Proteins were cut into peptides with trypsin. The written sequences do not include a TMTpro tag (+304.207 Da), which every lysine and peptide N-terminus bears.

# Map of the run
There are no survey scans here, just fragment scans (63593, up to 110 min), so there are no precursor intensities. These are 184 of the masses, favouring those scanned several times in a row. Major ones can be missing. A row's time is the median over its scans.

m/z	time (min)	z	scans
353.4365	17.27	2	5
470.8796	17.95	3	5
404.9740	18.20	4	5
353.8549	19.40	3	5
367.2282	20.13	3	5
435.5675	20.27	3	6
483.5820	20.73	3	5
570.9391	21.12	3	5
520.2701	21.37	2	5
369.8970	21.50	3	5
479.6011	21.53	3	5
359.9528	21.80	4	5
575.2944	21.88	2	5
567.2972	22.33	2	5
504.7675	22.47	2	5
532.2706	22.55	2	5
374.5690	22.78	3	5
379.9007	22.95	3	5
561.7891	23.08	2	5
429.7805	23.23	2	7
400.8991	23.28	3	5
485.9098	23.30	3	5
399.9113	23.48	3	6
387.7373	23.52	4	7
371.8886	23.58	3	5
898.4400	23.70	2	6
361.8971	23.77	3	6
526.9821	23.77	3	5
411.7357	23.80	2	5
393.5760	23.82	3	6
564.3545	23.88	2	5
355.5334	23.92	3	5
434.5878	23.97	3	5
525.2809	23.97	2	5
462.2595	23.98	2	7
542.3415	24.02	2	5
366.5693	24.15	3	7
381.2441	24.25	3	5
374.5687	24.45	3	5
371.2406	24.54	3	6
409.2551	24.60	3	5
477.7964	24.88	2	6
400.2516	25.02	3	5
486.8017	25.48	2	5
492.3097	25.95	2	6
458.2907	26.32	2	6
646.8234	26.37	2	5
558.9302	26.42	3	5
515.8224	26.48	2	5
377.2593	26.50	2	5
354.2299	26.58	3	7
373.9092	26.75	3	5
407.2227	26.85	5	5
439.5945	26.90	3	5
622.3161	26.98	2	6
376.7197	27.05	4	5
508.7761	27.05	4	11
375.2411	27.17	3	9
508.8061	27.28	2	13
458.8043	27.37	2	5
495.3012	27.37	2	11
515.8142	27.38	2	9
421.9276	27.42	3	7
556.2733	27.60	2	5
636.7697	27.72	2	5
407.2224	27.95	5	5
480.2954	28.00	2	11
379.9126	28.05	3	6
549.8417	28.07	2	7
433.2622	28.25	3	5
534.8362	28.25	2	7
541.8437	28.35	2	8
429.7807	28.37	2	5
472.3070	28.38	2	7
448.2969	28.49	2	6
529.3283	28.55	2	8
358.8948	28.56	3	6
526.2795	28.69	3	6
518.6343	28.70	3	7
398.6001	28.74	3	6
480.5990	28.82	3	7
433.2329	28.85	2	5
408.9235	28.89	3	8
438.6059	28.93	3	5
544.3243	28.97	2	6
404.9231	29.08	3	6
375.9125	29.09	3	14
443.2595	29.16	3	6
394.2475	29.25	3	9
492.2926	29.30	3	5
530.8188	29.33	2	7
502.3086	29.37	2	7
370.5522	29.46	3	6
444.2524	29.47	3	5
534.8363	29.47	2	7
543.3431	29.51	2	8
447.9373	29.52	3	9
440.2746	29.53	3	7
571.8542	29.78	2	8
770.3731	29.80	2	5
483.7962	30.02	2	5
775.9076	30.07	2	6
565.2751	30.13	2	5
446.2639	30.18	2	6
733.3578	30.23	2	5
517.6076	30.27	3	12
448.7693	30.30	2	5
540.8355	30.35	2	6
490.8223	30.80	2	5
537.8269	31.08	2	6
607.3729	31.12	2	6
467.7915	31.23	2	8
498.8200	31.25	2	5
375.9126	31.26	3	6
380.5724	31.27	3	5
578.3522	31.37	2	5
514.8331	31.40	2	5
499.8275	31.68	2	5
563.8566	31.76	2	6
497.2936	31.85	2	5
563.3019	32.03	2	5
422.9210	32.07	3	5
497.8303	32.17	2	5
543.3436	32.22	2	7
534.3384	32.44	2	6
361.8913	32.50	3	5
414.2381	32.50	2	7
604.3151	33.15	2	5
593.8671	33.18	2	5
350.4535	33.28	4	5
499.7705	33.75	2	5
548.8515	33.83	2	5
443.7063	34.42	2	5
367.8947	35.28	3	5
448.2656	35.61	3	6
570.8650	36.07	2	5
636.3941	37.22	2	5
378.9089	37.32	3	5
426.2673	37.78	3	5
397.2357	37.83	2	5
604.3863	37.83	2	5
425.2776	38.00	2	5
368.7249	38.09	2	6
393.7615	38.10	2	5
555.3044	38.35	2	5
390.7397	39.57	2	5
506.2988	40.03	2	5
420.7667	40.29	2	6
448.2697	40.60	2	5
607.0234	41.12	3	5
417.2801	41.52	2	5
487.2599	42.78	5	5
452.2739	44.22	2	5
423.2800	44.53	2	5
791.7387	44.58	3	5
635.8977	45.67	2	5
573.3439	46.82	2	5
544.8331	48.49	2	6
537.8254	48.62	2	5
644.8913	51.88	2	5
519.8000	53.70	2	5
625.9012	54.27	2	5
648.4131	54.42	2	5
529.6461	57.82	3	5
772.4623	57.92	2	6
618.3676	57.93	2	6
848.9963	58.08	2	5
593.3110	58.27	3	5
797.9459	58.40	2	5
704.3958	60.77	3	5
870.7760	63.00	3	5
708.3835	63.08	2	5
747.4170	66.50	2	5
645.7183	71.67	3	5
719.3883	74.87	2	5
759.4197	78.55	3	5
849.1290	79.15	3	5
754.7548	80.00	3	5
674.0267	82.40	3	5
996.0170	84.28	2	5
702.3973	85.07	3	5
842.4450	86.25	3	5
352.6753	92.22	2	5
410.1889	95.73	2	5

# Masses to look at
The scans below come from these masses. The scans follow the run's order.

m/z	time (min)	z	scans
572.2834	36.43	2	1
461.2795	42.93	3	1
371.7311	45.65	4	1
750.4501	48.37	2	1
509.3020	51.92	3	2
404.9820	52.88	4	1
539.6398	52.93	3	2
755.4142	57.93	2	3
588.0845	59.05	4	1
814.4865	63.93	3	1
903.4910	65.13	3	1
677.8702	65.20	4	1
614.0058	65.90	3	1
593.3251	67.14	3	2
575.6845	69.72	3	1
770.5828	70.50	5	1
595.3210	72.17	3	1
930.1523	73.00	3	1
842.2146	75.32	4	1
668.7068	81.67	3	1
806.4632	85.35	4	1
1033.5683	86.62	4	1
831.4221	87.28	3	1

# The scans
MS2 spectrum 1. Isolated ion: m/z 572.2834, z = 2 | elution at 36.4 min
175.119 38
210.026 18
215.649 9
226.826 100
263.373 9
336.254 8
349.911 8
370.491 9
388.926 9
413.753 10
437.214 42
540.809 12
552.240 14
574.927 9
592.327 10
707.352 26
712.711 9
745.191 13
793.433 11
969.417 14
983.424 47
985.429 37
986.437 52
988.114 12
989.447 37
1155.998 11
Putative IDs: no confident match

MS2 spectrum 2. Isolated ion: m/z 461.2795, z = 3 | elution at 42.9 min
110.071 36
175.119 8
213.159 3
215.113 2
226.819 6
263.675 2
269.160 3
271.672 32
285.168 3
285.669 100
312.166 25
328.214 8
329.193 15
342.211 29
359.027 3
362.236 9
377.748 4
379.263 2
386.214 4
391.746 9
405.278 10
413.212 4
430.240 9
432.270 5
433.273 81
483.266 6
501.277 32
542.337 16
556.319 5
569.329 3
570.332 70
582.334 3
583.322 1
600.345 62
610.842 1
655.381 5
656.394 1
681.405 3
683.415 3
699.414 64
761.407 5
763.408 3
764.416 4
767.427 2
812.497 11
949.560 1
Putative IDs:
  GAHIVVATPGR - very high
Ions assigned: y1 = 175.12, y3 = 329.19, y4 = 430.24, y5 = 501.28, y6 = 600.35, y7 = 699.41, y8 = 812.50, y9 = 949.56, b1 = 362.24, b2 = 433.27, b3 = 570.33, b3(2+) = 285.67, b4 = 683.42, b4(2+) = 342.21, b5(2+) = 391.75, y2-NH3 = 215.11, y3-NH3 = 312.17, y4-NH3 = 413.21, y5-H2O = 483.27, y6-H2O = 582.33, y6-NH3 = 583.32, y7-H2O = 681.41, b6-H2O(2+) = 432.27, a2 = 405.28, a3 = 542.34, internal-IV = 213.16, H immonium = 110.07

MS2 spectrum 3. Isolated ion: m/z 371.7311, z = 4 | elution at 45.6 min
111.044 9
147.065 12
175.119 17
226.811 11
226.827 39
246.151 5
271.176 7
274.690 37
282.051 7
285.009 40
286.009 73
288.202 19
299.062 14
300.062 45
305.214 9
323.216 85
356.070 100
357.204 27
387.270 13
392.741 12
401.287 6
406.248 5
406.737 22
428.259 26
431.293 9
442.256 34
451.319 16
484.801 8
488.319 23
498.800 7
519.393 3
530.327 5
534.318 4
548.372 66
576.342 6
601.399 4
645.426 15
Putative IDs:
  DRHVAITVLR - moderate
  DRHVALTVLR - very low
The sequence fits with Ile and with Leu.
Ions assigned (first sequence): y1 = 175.12, y2 = 288.20, y3 = 387.27, y4 = 488.32, y5 = 601.40, b2 = 576.34, b3(2+) = 357.20, b4(2+) = 406.74, b5(2+) = 442.26, b6(2+) = 498.80, y2-NH3 = 271.18, whole tag = 305.21

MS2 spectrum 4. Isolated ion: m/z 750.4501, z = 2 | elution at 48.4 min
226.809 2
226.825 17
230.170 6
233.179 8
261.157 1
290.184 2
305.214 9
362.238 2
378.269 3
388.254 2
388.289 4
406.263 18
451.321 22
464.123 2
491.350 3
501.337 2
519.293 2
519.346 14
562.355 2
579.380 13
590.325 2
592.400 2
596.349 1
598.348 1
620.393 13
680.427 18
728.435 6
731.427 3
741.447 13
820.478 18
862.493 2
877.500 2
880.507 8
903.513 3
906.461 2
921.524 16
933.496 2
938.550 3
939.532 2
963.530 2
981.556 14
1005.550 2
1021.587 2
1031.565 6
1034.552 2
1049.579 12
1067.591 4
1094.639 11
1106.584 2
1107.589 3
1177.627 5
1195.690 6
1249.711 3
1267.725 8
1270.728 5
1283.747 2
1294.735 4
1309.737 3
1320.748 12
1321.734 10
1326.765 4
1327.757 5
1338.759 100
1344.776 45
Putative IDs:
  TLTEATQK - very high
Ions assigned: y1 = 451.32, y2 = 579.38, y3 = 680.43, y5 = 880.51, y6 = 981.56, y7 = 1094.64, b1 = 406.26, b2 = 519.35, b3 = 620.39, b5 = 820.48, b6 = 921.52, b7 = 1049.58, y2-NH3 = 562.36, y5-H2O = 862.49, b2-H2O = 501.34, b4-H2O = 731.43, b6-H2O = 903.51, b7-H2O = 1031.57, a1 = 378.27, a2 = 491.35, a3 = 592.40, a7 = 1021.59, precursor-H2O(2+) = 741.45, whole tag = 305.21

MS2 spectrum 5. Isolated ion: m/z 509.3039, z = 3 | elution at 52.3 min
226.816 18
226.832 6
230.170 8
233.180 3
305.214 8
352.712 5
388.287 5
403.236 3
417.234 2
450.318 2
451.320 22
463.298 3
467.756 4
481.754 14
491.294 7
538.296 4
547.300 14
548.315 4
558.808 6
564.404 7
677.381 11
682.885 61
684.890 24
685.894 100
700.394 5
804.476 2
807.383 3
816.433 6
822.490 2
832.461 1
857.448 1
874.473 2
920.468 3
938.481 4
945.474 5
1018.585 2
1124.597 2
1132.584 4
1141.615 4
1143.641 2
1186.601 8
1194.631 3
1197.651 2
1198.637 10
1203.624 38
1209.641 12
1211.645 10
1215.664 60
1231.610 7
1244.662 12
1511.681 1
Putative IDs:
  WGREEIK - very high
Ions assigned: y1 = 451.32, y2 = 564.40, y4 = 822.49, b1 = 491.29, b2 = 548.32, b3(2+) = 352.71, b4(2+) = 417.23, b5(2+) = 481.75, b6(2+) = 538.30, y4-H2O = 804.48, y4-NH3(2+) = 403.24, y6-NH3 = 1018.59, b4-NH3 = 816.43, b5-NH3 = 945.47, a1 = 463.30, whole tag = 305.21

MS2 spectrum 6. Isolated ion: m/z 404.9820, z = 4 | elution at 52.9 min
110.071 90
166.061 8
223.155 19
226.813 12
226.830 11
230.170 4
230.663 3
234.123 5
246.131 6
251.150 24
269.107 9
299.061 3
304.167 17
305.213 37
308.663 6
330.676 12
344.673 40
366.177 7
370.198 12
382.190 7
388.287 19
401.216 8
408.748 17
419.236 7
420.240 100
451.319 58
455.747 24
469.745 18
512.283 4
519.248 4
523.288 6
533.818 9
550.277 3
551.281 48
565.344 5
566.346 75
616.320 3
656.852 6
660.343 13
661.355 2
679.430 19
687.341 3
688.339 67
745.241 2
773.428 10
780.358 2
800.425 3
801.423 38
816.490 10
Putative IDs:
  DMHIHLDK - very high
Ions assigned: y1 = 451.32, y2 = 566.35, y3 = 679.43, y4 = 816.49, y4(2+) = 408.75, y6(2+) = 533.82, b1 = 420.24, b2 = 551.28, b3 = 688.34, b3(2+) = 344.67, b4 = 801.42, b4(2+) = 401.22, b5(2+) = 469.75, a2 = 523.29, a3 = 660.34, a4 = 773.43, internal-HI-CO = 223.16, internal-HI = 251.15, internal-MH = 269.11, internal-HLD = 366.18, internal-MHI = 382.19, internal-MHIH = 519.25, H immonium = 110.07, whole tag = 305.21

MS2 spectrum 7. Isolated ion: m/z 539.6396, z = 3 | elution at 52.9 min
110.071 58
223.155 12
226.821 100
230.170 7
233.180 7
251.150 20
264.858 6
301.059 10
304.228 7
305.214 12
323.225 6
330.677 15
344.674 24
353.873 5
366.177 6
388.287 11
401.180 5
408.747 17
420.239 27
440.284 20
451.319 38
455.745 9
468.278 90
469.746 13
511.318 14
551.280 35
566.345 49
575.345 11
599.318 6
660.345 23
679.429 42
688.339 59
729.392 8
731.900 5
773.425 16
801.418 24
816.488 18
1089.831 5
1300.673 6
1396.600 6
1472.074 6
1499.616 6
The same neutral mass as scan 6, in a different charge state and at about the same time. The peaks in common include scan 6's b3(2+), b4, b5(2+), y1, y2, y3, y4 and y4(2+).
Putative IDs:
  DMHIHLDK - very high
Ions assigned: y1 = 451.32, y2 = 566.35, y3 = 679.43, y4 = 816.49, y4(2+) = 408.75, b1 = 420.24, b2 = 551.28, b3 = 688.34, b3(2+) = 344.67, b4 = 801.42, b5(2+) = 469.75, a3 = 660.35, a4 = 773.43, internal-HI-CO = 223.16, internal-HI = 251.15, internal-HLD = 366.18, H immonium = 110.07, whole tag = 305.21

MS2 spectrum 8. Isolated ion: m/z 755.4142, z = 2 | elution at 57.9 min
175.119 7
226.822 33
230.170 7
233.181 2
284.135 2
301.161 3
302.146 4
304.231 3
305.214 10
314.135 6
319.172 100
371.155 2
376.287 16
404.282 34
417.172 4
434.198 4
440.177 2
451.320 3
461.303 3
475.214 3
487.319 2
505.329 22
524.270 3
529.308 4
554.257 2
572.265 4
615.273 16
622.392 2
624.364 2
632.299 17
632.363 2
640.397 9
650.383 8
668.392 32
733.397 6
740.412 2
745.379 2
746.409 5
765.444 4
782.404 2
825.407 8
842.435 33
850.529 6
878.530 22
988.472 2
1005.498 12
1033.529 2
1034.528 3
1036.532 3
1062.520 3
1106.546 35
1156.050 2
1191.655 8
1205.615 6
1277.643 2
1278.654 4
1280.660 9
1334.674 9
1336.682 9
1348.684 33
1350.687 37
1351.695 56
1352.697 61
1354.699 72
Putative IDs:
  VTYPLPTDGSR - very high
Ions assigned: y1 = 175.12, y3 = 319.17, y4 = 434.20, y6 = 632.30, y7 = 745.38, y8 = 842.44, y9 = 1005.50, y10 = 1106.55, b1 = 404.28, b2 = 505.33, b3 = 668.39, b4 = 765.44, b5 = 878.53, b8 = 1191.66, y3-H2O = 301.16, y3-NH3 = 302.15, y4-NH3 = 417.17, y6-NH3 = 615.27, y8-NH3 = 825.41, y9-NH3 = 988.47, b2-H2O = 487.32, b3-H2O = 650.38, a1 = 376.29, a3 = 640.40, a5 = 850.53, precursor-H2O(2+) = 746.41, internal-PTD = 314.14, internal-PTDG = 371.16, internal-PLPTD = 524.27, whole tag = 305.21

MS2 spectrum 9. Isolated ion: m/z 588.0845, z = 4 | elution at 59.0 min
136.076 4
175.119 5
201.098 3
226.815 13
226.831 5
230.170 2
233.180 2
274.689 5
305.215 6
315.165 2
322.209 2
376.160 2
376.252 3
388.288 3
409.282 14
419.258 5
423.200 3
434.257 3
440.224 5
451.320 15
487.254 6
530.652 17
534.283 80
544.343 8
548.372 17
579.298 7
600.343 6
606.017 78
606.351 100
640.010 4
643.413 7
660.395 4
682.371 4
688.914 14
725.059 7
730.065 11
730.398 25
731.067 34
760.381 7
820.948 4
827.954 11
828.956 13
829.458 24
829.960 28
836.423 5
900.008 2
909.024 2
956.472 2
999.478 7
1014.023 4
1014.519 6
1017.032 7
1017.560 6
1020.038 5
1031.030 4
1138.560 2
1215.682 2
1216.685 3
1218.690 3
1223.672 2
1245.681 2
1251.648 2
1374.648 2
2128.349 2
Putative IDs:
  NDPEGRPTVFDRLPK - very high
Ions assigned: y1 = 451.32, y2 = 548.37, y2(2+) = 274.69, y4(2+) = 409.28, y9(2+) = 688.91, y11(3+) = 530.65, y13(3+) = 606.02, b1 = 419.26, b2 = 534.28, b4 = 760.38, b6(2+) = 487.25, y13-NH3(2+) = 900.01, b6-NH3 = 956.47, b12-NH3(2+) = 836.42, internal-PEGR = 440.22, whole tag = 305.22, y13(3+) iso1 = 606.35

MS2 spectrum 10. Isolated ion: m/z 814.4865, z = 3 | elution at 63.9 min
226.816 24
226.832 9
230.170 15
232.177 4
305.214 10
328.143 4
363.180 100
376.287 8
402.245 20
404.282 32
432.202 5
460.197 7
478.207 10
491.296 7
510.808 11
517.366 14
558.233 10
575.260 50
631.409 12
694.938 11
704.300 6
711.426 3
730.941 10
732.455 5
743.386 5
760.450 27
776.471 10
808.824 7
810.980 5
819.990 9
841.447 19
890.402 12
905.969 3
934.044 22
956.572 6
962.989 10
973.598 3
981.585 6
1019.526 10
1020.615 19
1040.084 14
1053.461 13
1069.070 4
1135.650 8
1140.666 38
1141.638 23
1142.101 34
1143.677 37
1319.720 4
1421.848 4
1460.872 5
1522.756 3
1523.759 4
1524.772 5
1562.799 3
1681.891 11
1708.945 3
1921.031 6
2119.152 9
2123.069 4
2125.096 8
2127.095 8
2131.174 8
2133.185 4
Putative IDs:
  KEDLLVDKADLNR - high
Ions assigned: y3 = 402.25, y6 = 1020.62, y6(2+) = 510.81, y10 = 1460.87, y10(2+) = 730.94, b3 = 981.59, b3(2+) = 491.30, b7 = 1421.85, b7(2+) = 711.43, whole tag = 305.21

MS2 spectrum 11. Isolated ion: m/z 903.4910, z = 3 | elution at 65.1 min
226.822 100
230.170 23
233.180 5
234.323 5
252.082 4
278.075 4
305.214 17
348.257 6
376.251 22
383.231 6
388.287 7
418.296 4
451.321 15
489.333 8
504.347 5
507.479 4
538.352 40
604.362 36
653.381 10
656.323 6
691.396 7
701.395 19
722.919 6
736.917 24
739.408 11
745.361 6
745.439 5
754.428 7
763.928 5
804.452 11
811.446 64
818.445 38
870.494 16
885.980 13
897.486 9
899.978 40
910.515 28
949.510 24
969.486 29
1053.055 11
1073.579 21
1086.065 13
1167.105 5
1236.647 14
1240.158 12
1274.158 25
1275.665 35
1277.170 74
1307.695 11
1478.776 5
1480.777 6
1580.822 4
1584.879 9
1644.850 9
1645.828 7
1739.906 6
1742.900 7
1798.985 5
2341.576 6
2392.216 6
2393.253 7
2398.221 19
Putative IDs:
  ALDSYDKAYYVGTDSK - very high
Ions assigned: y1 = 451.32, y2 = 538.35, y3 = 653.38, y4 = 754.43, y5 = 811.45, y6 = 910.52, y7 = 1073.58, y8 = 1236.65, y9 = 1307.70, y10(2+) = 870.49, y13(2+) = 1053.06, y15(2+) = 1167.11, b1 = 376.25, b2 = 489.33, b3 = 604.36, b4 = 691.40, b6 = 969.49, b7(2+) = 701.40, b8(2+) = 736.92, b9(2+) = 818.45, b10(2+) = 899.98, b11(2+) = 949.51, b14(2+) = 1086.07, a1 = 348.26, precursor-H2O(3+) = 897.49, internal-KA = 504.35, whole tag = 305.21

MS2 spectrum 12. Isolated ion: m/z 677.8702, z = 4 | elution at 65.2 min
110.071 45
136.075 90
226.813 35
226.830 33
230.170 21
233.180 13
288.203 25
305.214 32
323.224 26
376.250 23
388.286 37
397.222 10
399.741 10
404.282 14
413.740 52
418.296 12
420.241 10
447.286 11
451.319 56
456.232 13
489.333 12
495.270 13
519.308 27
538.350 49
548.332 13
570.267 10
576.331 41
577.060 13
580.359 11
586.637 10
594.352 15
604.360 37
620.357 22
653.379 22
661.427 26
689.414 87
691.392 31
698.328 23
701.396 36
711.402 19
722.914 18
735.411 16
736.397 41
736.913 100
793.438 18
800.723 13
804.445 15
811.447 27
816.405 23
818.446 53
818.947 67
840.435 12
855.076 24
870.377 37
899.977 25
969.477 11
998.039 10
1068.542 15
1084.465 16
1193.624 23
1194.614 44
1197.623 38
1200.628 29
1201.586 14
Same neutral mass as scan 11, in a different charge state and at about the same time. Recurring here: that scan's b7(2+), b8(2+), b9(2+), b10(2+), y1, y2, y3 and y5.
Putative IDs:
  ALDSYDKAYYVGTDSK - very high
Ions assigned: y1 = 451.32, y2 = 538.35, y3 = 653.38, y5 = 811.45, b1 = 376.25, b2 = 489.33, b3 = 604.36, b4 = 691.39, b6 = 969.48, b7(2+) = 701.40, b8(2+) = 736.91, b9(2+) = 818.45, b10(2+) = 899.98, y5-H2O = 793.44, y5-H2O(2+) = 397.22, internal-YDK = 711.40, Y immonium = 136.08, whole tag = 305.21, b9(2+) iso1 = 818.95

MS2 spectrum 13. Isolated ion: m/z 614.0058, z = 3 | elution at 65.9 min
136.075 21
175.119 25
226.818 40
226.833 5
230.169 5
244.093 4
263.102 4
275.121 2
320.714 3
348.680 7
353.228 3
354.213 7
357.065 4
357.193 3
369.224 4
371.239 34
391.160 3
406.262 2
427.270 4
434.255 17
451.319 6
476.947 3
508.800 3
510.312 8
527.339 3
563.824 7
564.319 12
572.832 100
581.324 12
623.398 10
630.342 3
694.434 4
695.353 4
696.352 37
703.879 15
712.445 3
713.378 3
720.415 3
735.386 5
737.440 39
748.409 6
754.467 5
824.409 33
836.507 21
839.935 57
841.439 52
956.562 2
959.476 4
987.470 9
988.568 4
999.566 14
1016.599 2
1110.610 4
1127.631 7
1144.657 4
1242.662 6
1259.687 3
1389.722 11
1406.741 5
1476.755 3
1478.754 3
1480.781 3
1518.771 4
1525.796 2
Putative IDs:
  EFDQYVNLRPVR - very high
Ions assigned: y1 = 175.12, y3 = 371.24, y4 = 527.34, y5(2+) = 320.71, y6 = 754.47, y7(2+) = 427.27, y8 = 1016.60, y8(2+) = 508.80, y9 = 1144.66, y9(2+) = 572.83, y10 = 1259.69, y10(2+) = 630.34, y11 = 1406.74, y11(2+) = 703.88, b1 = 434.26, b2 = 581.32, b3 = 696.35, b4 = 824.41, b5 = 987.47, b9(2+) = 735.39, y3-H2O = 353.23, y3-NH3 = 354.21, y4-NH3 = 510.31, y5-NH3 = 623.40, y6-NH3 = 737.44, y6-NH3(2+) = 369.22, y7-NH3 = 836.51, y8-NH3 = 999.57, y9-NH3 = 1127.63, y9-NH3(2+) = 564.32, y10-NH3 = 1242.66, y11-NH3 = 1389.72, a1 = 406.26, a5 = 959.48, internal-DQ = 244.09, internal-FD = 263.10, internal-FDQ = 391.16, Y immonium = 136.08

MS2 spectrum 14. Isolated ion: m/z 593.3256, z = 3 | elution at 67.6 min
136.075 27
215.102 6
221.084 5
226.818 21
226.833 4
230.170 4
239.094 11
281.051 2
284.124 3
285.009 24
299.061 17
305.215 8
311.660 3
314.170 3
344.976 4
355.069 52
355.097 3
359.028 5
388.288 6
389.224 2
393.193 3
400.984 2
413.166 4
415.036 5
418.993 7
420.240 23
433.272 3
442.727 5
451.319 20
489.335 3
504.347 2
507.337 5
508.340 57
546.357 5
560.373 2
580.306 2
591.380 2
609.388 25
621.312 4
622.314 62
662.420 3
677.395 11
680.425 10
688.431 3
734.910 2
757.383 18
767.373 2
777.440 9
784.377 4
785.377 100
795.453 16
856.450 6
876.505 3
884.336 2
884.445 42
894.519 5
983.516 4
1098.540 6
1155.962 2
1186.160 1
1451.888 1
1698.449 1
Putative IDs:
  DW(ox)YVVDATGK - high
Ions assigned: y1 = 451.32, y2 = 508.34, y3 = 609.39, y4 = 680.43, y5 = 795.45, y6 = 894.52, b1 = 420.24, b2 = 622.31, b3 = 785.38, b4 = 884.45, b5 = 983.52, b6 = 1098.54, y3-H2O = 591.38, y4-H2O = 662.42, y5-H2O = 777.44, y5-H2O(2+) = 389.22, y6-H2O = 876.51, b3-H2O = 767.37, a3 = 757.38, a4 = 856.45, internal-VD = 215.10, internal-VVD = 314.17, Y immonium = 136.08, whole tag = 305.22

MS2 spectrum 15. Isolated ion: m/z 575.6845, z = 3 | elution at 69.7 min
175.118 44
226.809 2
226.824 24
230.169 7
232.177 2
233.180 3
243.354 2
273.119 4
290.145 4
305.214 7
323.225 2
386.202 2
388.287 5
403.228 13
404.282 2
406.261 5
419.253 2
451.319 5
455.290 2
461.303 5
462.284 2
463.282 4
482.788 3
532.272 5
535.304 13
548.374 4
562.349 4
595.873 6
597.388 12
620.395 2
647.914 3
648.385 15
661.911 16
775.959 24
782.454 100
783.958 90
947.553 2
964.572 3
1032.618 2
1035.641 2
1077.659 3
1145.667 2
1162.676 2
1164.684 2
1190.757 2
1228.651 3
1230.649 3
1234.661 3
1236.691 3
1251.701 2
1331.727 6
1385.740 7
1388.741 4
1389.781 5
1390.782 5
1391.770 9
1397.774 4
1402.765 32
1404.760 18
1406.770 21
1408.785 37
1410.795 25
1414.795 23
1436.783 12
Putative IDs:
  TELLKELDR - very high
Ions assigned: y1 = 175.12, y2 = 290.15, y3 = 403.23, y4 = 532.27, y5 = 964.57, y5(2+) = 482.79, y6 = 1077.66, y7(2+) = 595.87, b1 = 406.26, b2 = 535.30, b3 = 648.39, b5(2+) = 597.39, b6(2+) = 661.91, b8(2+) = 775.96, y2-NH3 = 273.12, y3-NH3 = 386.20, y5-NH3 = 947.55, a3 = 620.40, whole tag = 305.21

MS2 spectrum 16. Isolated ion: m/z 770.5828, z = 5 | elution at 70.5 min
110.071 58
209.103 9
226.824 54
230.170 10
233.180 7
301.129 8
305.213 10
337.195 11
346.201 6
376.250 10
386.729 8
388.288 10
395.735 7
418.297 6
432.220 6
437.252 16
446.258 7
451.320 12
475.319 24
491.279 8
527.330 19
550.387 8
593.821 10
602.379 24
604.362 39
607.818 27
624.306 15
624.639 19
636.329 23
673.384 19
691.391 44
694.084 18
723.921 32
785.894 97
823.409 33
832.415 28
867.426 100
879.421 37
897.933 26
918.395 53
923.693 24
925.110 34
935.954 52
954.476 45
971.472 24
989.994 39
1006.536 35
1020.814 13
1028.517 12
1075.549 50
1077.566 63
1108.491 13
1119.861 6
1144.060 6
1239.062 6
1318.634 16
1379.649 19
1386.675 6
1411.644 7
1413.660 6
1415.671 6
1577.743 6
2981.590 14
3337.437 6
Putative IDs:
  GIESVTDAHGYQTMLAHYGYKPEMEQER - very high
Ions assigned: y3 = 432.22, y7 = 918.40, y10(2+) = 785.89, y11(2+) = 867.43, y12(2+) = 935.95, y12(3+) = 624.31, y13(2+) = 971.47, y16(2+) = 1144.06, b2 = 475.32, b3 = 604.36, b4 = 691.39, b7 = 1006.54, b8 = 1077.57, b9(2+) = 607.82, b10(2+) = 636.33, b13(2+) = 832.42, b14(2+) = 897.93, b15(2+) = 954.48, b16(2+) = 989.99, y21-NH3(2+) = 1413.66, b4-H2O = 673.38, b13-H2O(2+) = 823.41, internal-AH = 209.10, internal-HY = 301.13, H immonium = 110.07, whole tag = 305.21, y12(3+) iso1 = 624.64

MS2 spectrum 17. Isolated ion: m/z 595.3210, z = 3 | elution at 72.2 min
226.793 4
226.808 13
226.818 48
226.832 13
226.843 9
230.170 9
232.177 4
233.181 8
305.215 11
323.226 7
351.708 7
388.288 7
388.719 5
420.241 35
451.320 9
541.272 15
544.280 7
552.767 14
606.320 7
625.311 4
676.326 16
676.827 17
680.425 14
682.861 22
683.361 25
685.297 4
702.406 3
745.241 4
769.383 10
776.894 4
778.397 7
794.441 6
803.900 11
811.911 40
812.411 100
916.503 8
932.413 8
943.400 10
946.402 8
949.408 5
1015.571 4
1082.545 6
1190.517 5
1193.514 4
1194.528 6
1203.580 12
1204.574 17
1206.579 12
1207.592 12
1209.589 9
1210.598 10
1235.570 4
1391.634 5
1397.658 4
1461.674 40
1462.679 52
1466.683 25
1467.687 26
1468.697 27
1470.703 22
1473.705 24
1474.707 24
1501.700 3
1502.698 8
Putative IDs: no peptide assigned

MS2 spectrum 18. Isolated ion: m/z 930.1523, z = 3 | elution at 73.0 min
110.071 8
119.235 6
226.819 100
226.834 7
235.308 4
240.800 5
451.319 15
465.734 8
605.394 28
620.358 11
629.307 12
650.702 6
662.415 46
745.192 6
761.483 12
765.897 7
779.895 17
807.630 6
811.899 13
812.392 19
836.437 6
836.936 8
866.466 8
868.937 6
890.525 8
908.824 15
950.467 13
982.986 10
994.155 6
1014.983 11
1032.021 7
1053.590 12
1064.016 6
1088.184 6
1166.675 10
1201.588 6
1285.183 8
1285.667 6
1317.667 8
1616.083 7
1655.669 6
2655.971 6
Putative IDs:
  SVEYM(ox)AAQGVEHLYEVGPGK - high
Ions assigned: y1 = 451.32, y3 = 605.39, y4 = 662.42, y5 = 761.48, y6 = 890.53, y7 = 1053.59, y8 = 1166.68, b3 = 620.36, b12(2+) = 811.90, b16(2+) = 1064.02, precursor-CH4SO(3+) = 908.82, H immonium = 110.07

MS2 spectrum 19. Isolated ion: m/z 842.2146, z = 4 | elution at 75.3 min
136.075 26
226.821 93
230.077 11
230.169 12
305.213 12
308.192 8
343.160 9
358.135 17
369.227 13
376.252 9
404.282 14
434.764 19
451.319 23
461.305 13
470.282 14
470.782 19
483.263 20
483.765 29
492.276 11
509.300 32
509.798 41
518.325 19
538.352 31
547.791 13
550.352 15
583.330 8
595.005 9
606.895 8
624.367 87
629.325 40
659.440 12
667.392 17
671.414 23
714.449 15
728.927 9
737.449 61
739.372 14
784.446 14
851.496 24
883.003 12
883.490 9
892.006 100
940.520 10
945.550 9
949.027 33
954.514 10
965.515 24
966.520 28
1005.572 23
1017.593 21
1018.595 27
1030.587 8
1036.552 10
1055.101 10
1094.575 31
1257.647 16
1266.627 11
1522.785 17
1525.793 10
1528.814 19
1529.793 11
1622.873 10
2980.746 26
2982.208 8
Putative IDs:
  VGYINDQYVLNPTQDELKESK - very high
Ions assigned: y1 = 451.32, y2 = 538.35, y3 = 667.39, y4(2+) = 550.35, y5(2+) = 606.90, y6(2+) = 671.41, y7(2+) = 728.93, y10(2+) = 892.01, y10(3+) = 595.01, y11(2+) = 949.03, y12(2+) = 1005.57, y13(2+) = 1055.10, b1 = 404.28, b2 = 461.31, b3 = 624.37, b4 = 737.45, b5 = 851.50, b6 = 966.52, b7 = 1094.58, b8 = 1257.65, y8-NH3(2+) = 784.45, y10-H2O(2+) = 883.00, y10-NH3(2+) = 883.49, y11-NH3(2+) = 940.52, internal-ND = 230.08, internal-IND = 343.16, internal-NDQ = 358.14, Y immonium = 136.08, whole tag = 305.21

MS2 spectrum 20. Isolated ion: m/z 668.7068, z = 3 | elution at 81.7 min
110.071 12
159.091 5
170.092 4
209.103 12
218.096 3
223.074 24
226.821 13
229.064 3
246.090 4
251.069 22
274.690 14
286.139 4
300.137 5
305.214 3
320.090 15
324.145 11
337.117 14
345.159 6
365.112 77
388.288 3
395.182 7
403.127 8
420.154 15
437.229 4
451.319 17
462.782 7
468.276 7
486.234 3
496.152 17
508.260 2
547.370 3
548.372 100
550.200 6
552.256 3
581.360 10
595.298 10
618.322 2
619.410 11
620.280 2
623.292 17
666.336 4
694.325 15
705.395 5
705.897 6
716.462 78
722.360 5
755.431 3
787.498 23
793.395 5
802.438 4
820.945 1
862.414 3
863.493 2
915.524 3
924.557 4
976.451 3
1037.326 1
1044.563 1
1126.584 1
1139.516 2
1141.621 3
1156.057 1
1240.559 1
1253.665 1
Putative IDs:
  YIPGQPELALNDLTR - high
Ions assigned: y5 = 618.32, y7 = 802.44, y8 = 915.52, y9 = 1044.56, y10 = 1141.62, b1 = 468.28, b2 = 581.36, b5 = 863.49, whole tag = 305.21

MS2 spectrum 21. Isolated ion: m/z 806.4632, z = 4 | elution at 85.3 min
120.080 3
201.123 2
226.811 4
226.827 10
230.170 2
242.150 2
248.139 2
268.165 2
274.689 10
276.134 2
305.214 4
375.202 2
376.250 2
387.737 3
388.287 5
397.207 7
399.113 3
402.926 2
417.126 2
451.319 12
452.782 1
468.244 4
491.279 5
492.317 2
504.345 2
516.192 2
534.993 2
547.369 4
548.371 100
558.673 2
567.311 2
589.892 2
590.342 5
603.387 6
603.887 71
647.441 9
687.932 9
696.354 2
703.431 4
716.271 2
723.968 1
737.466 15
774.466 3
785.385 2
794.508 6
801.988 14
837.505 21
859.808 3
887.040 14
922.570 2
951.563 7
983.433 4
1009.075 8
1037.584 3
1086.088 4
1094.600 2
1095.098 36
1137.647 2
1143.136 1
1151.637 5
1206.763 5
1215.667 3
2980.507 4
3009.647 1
Putative IDs:
  ADVLAKPAVEAVENGDIQFVPK - high
Ions assigned: y1 = 451.32, y2 = 548.37, y2(2+) = 274.69, y3 = 647.44, y4 = 794.51, y5 = 922.57, b1 = 376.25, b2 = 491.28, b3 = 590.34, b4 = 703.43, b5 = 774.47, b6 = 1206.76, b6(2+) = 603.89, b8(2+) = 687.93, b9(2+) = 737.47, b10(2+) = 801.99, b11(2+) = 837.51, b12(2+) = 887.04, b13(2+) = 951.56, b16(2+) = 1094.60, b16-NH3(2+) = 1086.09, internal-IQ = 242.15, internal-QF-CO = 248.14, internal-PAV = 268.17, internal-QF = 276.13, internal-QFV = 375.20, internal-PAVE = 397.21, internal-PAVEA = 468.24, internal-AK = 504.35, internal-PAVEAV = 567.31, F immonium = 120.08, whole tag = 305.21

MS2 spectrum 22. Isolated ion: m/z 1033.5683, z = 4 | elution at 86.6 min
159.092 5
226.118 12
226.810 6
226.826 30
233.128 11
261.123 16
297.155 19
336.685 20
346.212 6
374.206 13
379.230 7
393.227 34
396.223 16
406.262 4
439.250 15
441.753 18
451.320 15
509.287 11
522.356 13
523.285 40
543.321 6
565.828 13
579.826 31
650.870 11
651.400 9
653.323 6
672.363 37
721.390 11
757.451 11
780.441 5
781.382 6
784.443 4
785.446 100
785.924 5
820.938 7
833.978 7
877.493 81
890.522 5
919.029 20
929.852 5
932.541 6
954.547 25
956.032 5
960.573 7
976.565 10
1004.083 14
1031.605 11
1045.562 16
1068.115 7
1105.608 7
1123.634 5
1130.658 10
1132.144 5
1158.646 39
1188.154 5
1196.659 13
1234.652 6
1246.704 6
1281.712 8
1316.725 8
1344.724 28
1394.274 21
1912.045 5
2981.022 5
Putative IDs:
  THEIPYIWPQAVEQQVAGLKEEVPEEAK - very high
Ions assigned: y1 = 451.32, y2 = 522.36, y3 = 651.40, y4 = 780.44, y5 = 877.49, y5(2+) = 439.25, y6 = 976.57, y7 = 1105.61, y8 = 1234.65, y9(2+) = 833.98, y10(2+) = 890.52, y11(2+) = 919.03, y12(2+) = 954.55, y13(2+) = 1004.08, y14(2+) = 1068.12, y15(2+) = 1132.14, y16(2+) = 1196.66, y18(2+) = 1281.71, y20(2+) = 1394.27, y20(3+) = 929.85, b1 = 406.26, b2 = 543.32, b3 = 672.36, b3(2+) = 336.69, b4 = 785.45, b4(2+) = 393.23, b5(2+) = 441.75, b6 = 1045.56, b6(2+) = 523.29, b7 = 1158.65, b7(2+) = 579.83, b8 = 1344.72, b9(2+) = 721.39, b11(2+) = 820.94, y15-NH3(2+) = 1123.63, y16-NH3(2+) = 1188.15, a4 = 757.45, a7 = 1130.66, a8 = 1316.73, internal-PQ = 226.12, internal-PY-CO = 233.13, internal-PY = 261.12, internal-PQA = 297.16, internal-IPY = 374.21, internal-PQAV = 396.22, internal-PQAVEQ = 653.32, W immonium = 159.09

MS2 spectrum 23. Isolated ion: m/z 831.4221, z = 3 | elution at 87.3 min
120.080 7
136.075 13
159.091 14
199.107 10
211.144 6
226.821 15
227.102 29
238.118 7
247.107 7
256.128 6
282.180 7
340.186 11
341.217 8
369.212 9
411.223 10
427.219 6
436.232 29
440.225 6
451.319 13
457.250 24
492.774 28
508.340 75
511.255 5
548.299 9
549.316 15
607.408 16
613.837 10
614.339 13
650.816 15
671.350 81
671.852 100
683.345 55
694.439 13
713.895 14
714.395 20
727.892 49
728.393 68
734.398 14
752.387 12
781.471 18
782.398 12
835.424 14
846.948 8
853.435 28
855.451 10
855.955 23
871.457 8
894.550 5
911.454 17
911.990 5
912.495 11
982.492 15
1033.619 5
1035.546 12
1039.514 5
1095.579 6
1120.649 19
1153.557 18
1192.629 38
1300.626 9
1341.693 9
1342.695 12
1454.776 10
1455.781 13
Putative IDs:
  NEFGTWNFPLAEVPEPGGAR - very high
Ions assigned: y5 = 457.25, y7 = 683.35, y9 = 911.45, y10 = 982.49, y11 = 1095.58, y12 = 1192.63, b2 = 548.30, b4 = 752.39, b5 = 853.44, b6 = 1039.51, b7 = 1153.56, b8 = 1300.63, y5-NH3 = 440.23, b5-H2O = 835.42, internal-PLA = 282.18, internal-PLAE = 411.22, F immonium = 120.08, W immonium = 159.09
Likely co-fragmented peptide: GEATAHLIEDIPTGIYTIPEISSVGK (4+), giving y1 = 451.32, y2 = 508.34, y3 = 607.41, y4 = 694.44, b5 = 734.40, y5 = 781.47, b6 = 871.46, y6 = 894.55, y8 = 1120.65, b10 = 1341.69, b11 = 1454.78

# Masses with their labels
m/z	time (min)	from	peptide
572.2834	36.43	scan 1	unknown
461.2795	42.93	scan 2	GAHIVVATPGR
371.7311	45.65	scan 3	DRHVAITVLR (I or L uncertain)
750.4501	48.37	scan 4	TLTEATQK
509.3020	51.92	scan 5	WGREEIK
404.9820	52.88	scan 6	DMHIHLDK
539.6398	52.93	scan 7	DMHIHLDK
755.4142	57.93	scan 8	VTYPLPTDGSR
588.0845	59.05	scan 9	NDPEGRPTVFDRLPK
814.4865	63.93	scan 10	KEDLLVDKADLNR
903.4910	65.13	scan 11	ALDSYDKAYYVGTDSK
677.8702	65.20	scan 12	ALDSYDKAYYVGTDSK
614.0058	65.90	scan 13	EFDQYVNLRPVR
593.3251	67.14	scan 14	DW(ox)YVVDATGK
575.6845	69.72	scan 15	TELLKELDR
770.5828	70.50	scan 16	GIESVTDAHGYQTMLAHYGYKPEMEQER
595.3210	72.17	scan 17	unknown
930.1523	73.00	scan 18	SVEYM(ox)AAQGVEHLYEVGPGK
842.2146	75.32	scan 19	VGYINDQYVLNPTQDELKESK
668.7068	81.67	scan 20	YIPGQPELALNDLTR
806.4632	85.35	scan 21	ADVLAKPAVEAVENGDIQFVPK
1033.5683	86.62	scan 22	THEIPYIWPQAVEQQVAGLKEEVPEEAK
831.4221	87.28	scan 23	NEFGTWNFPLAEVPEPGGAR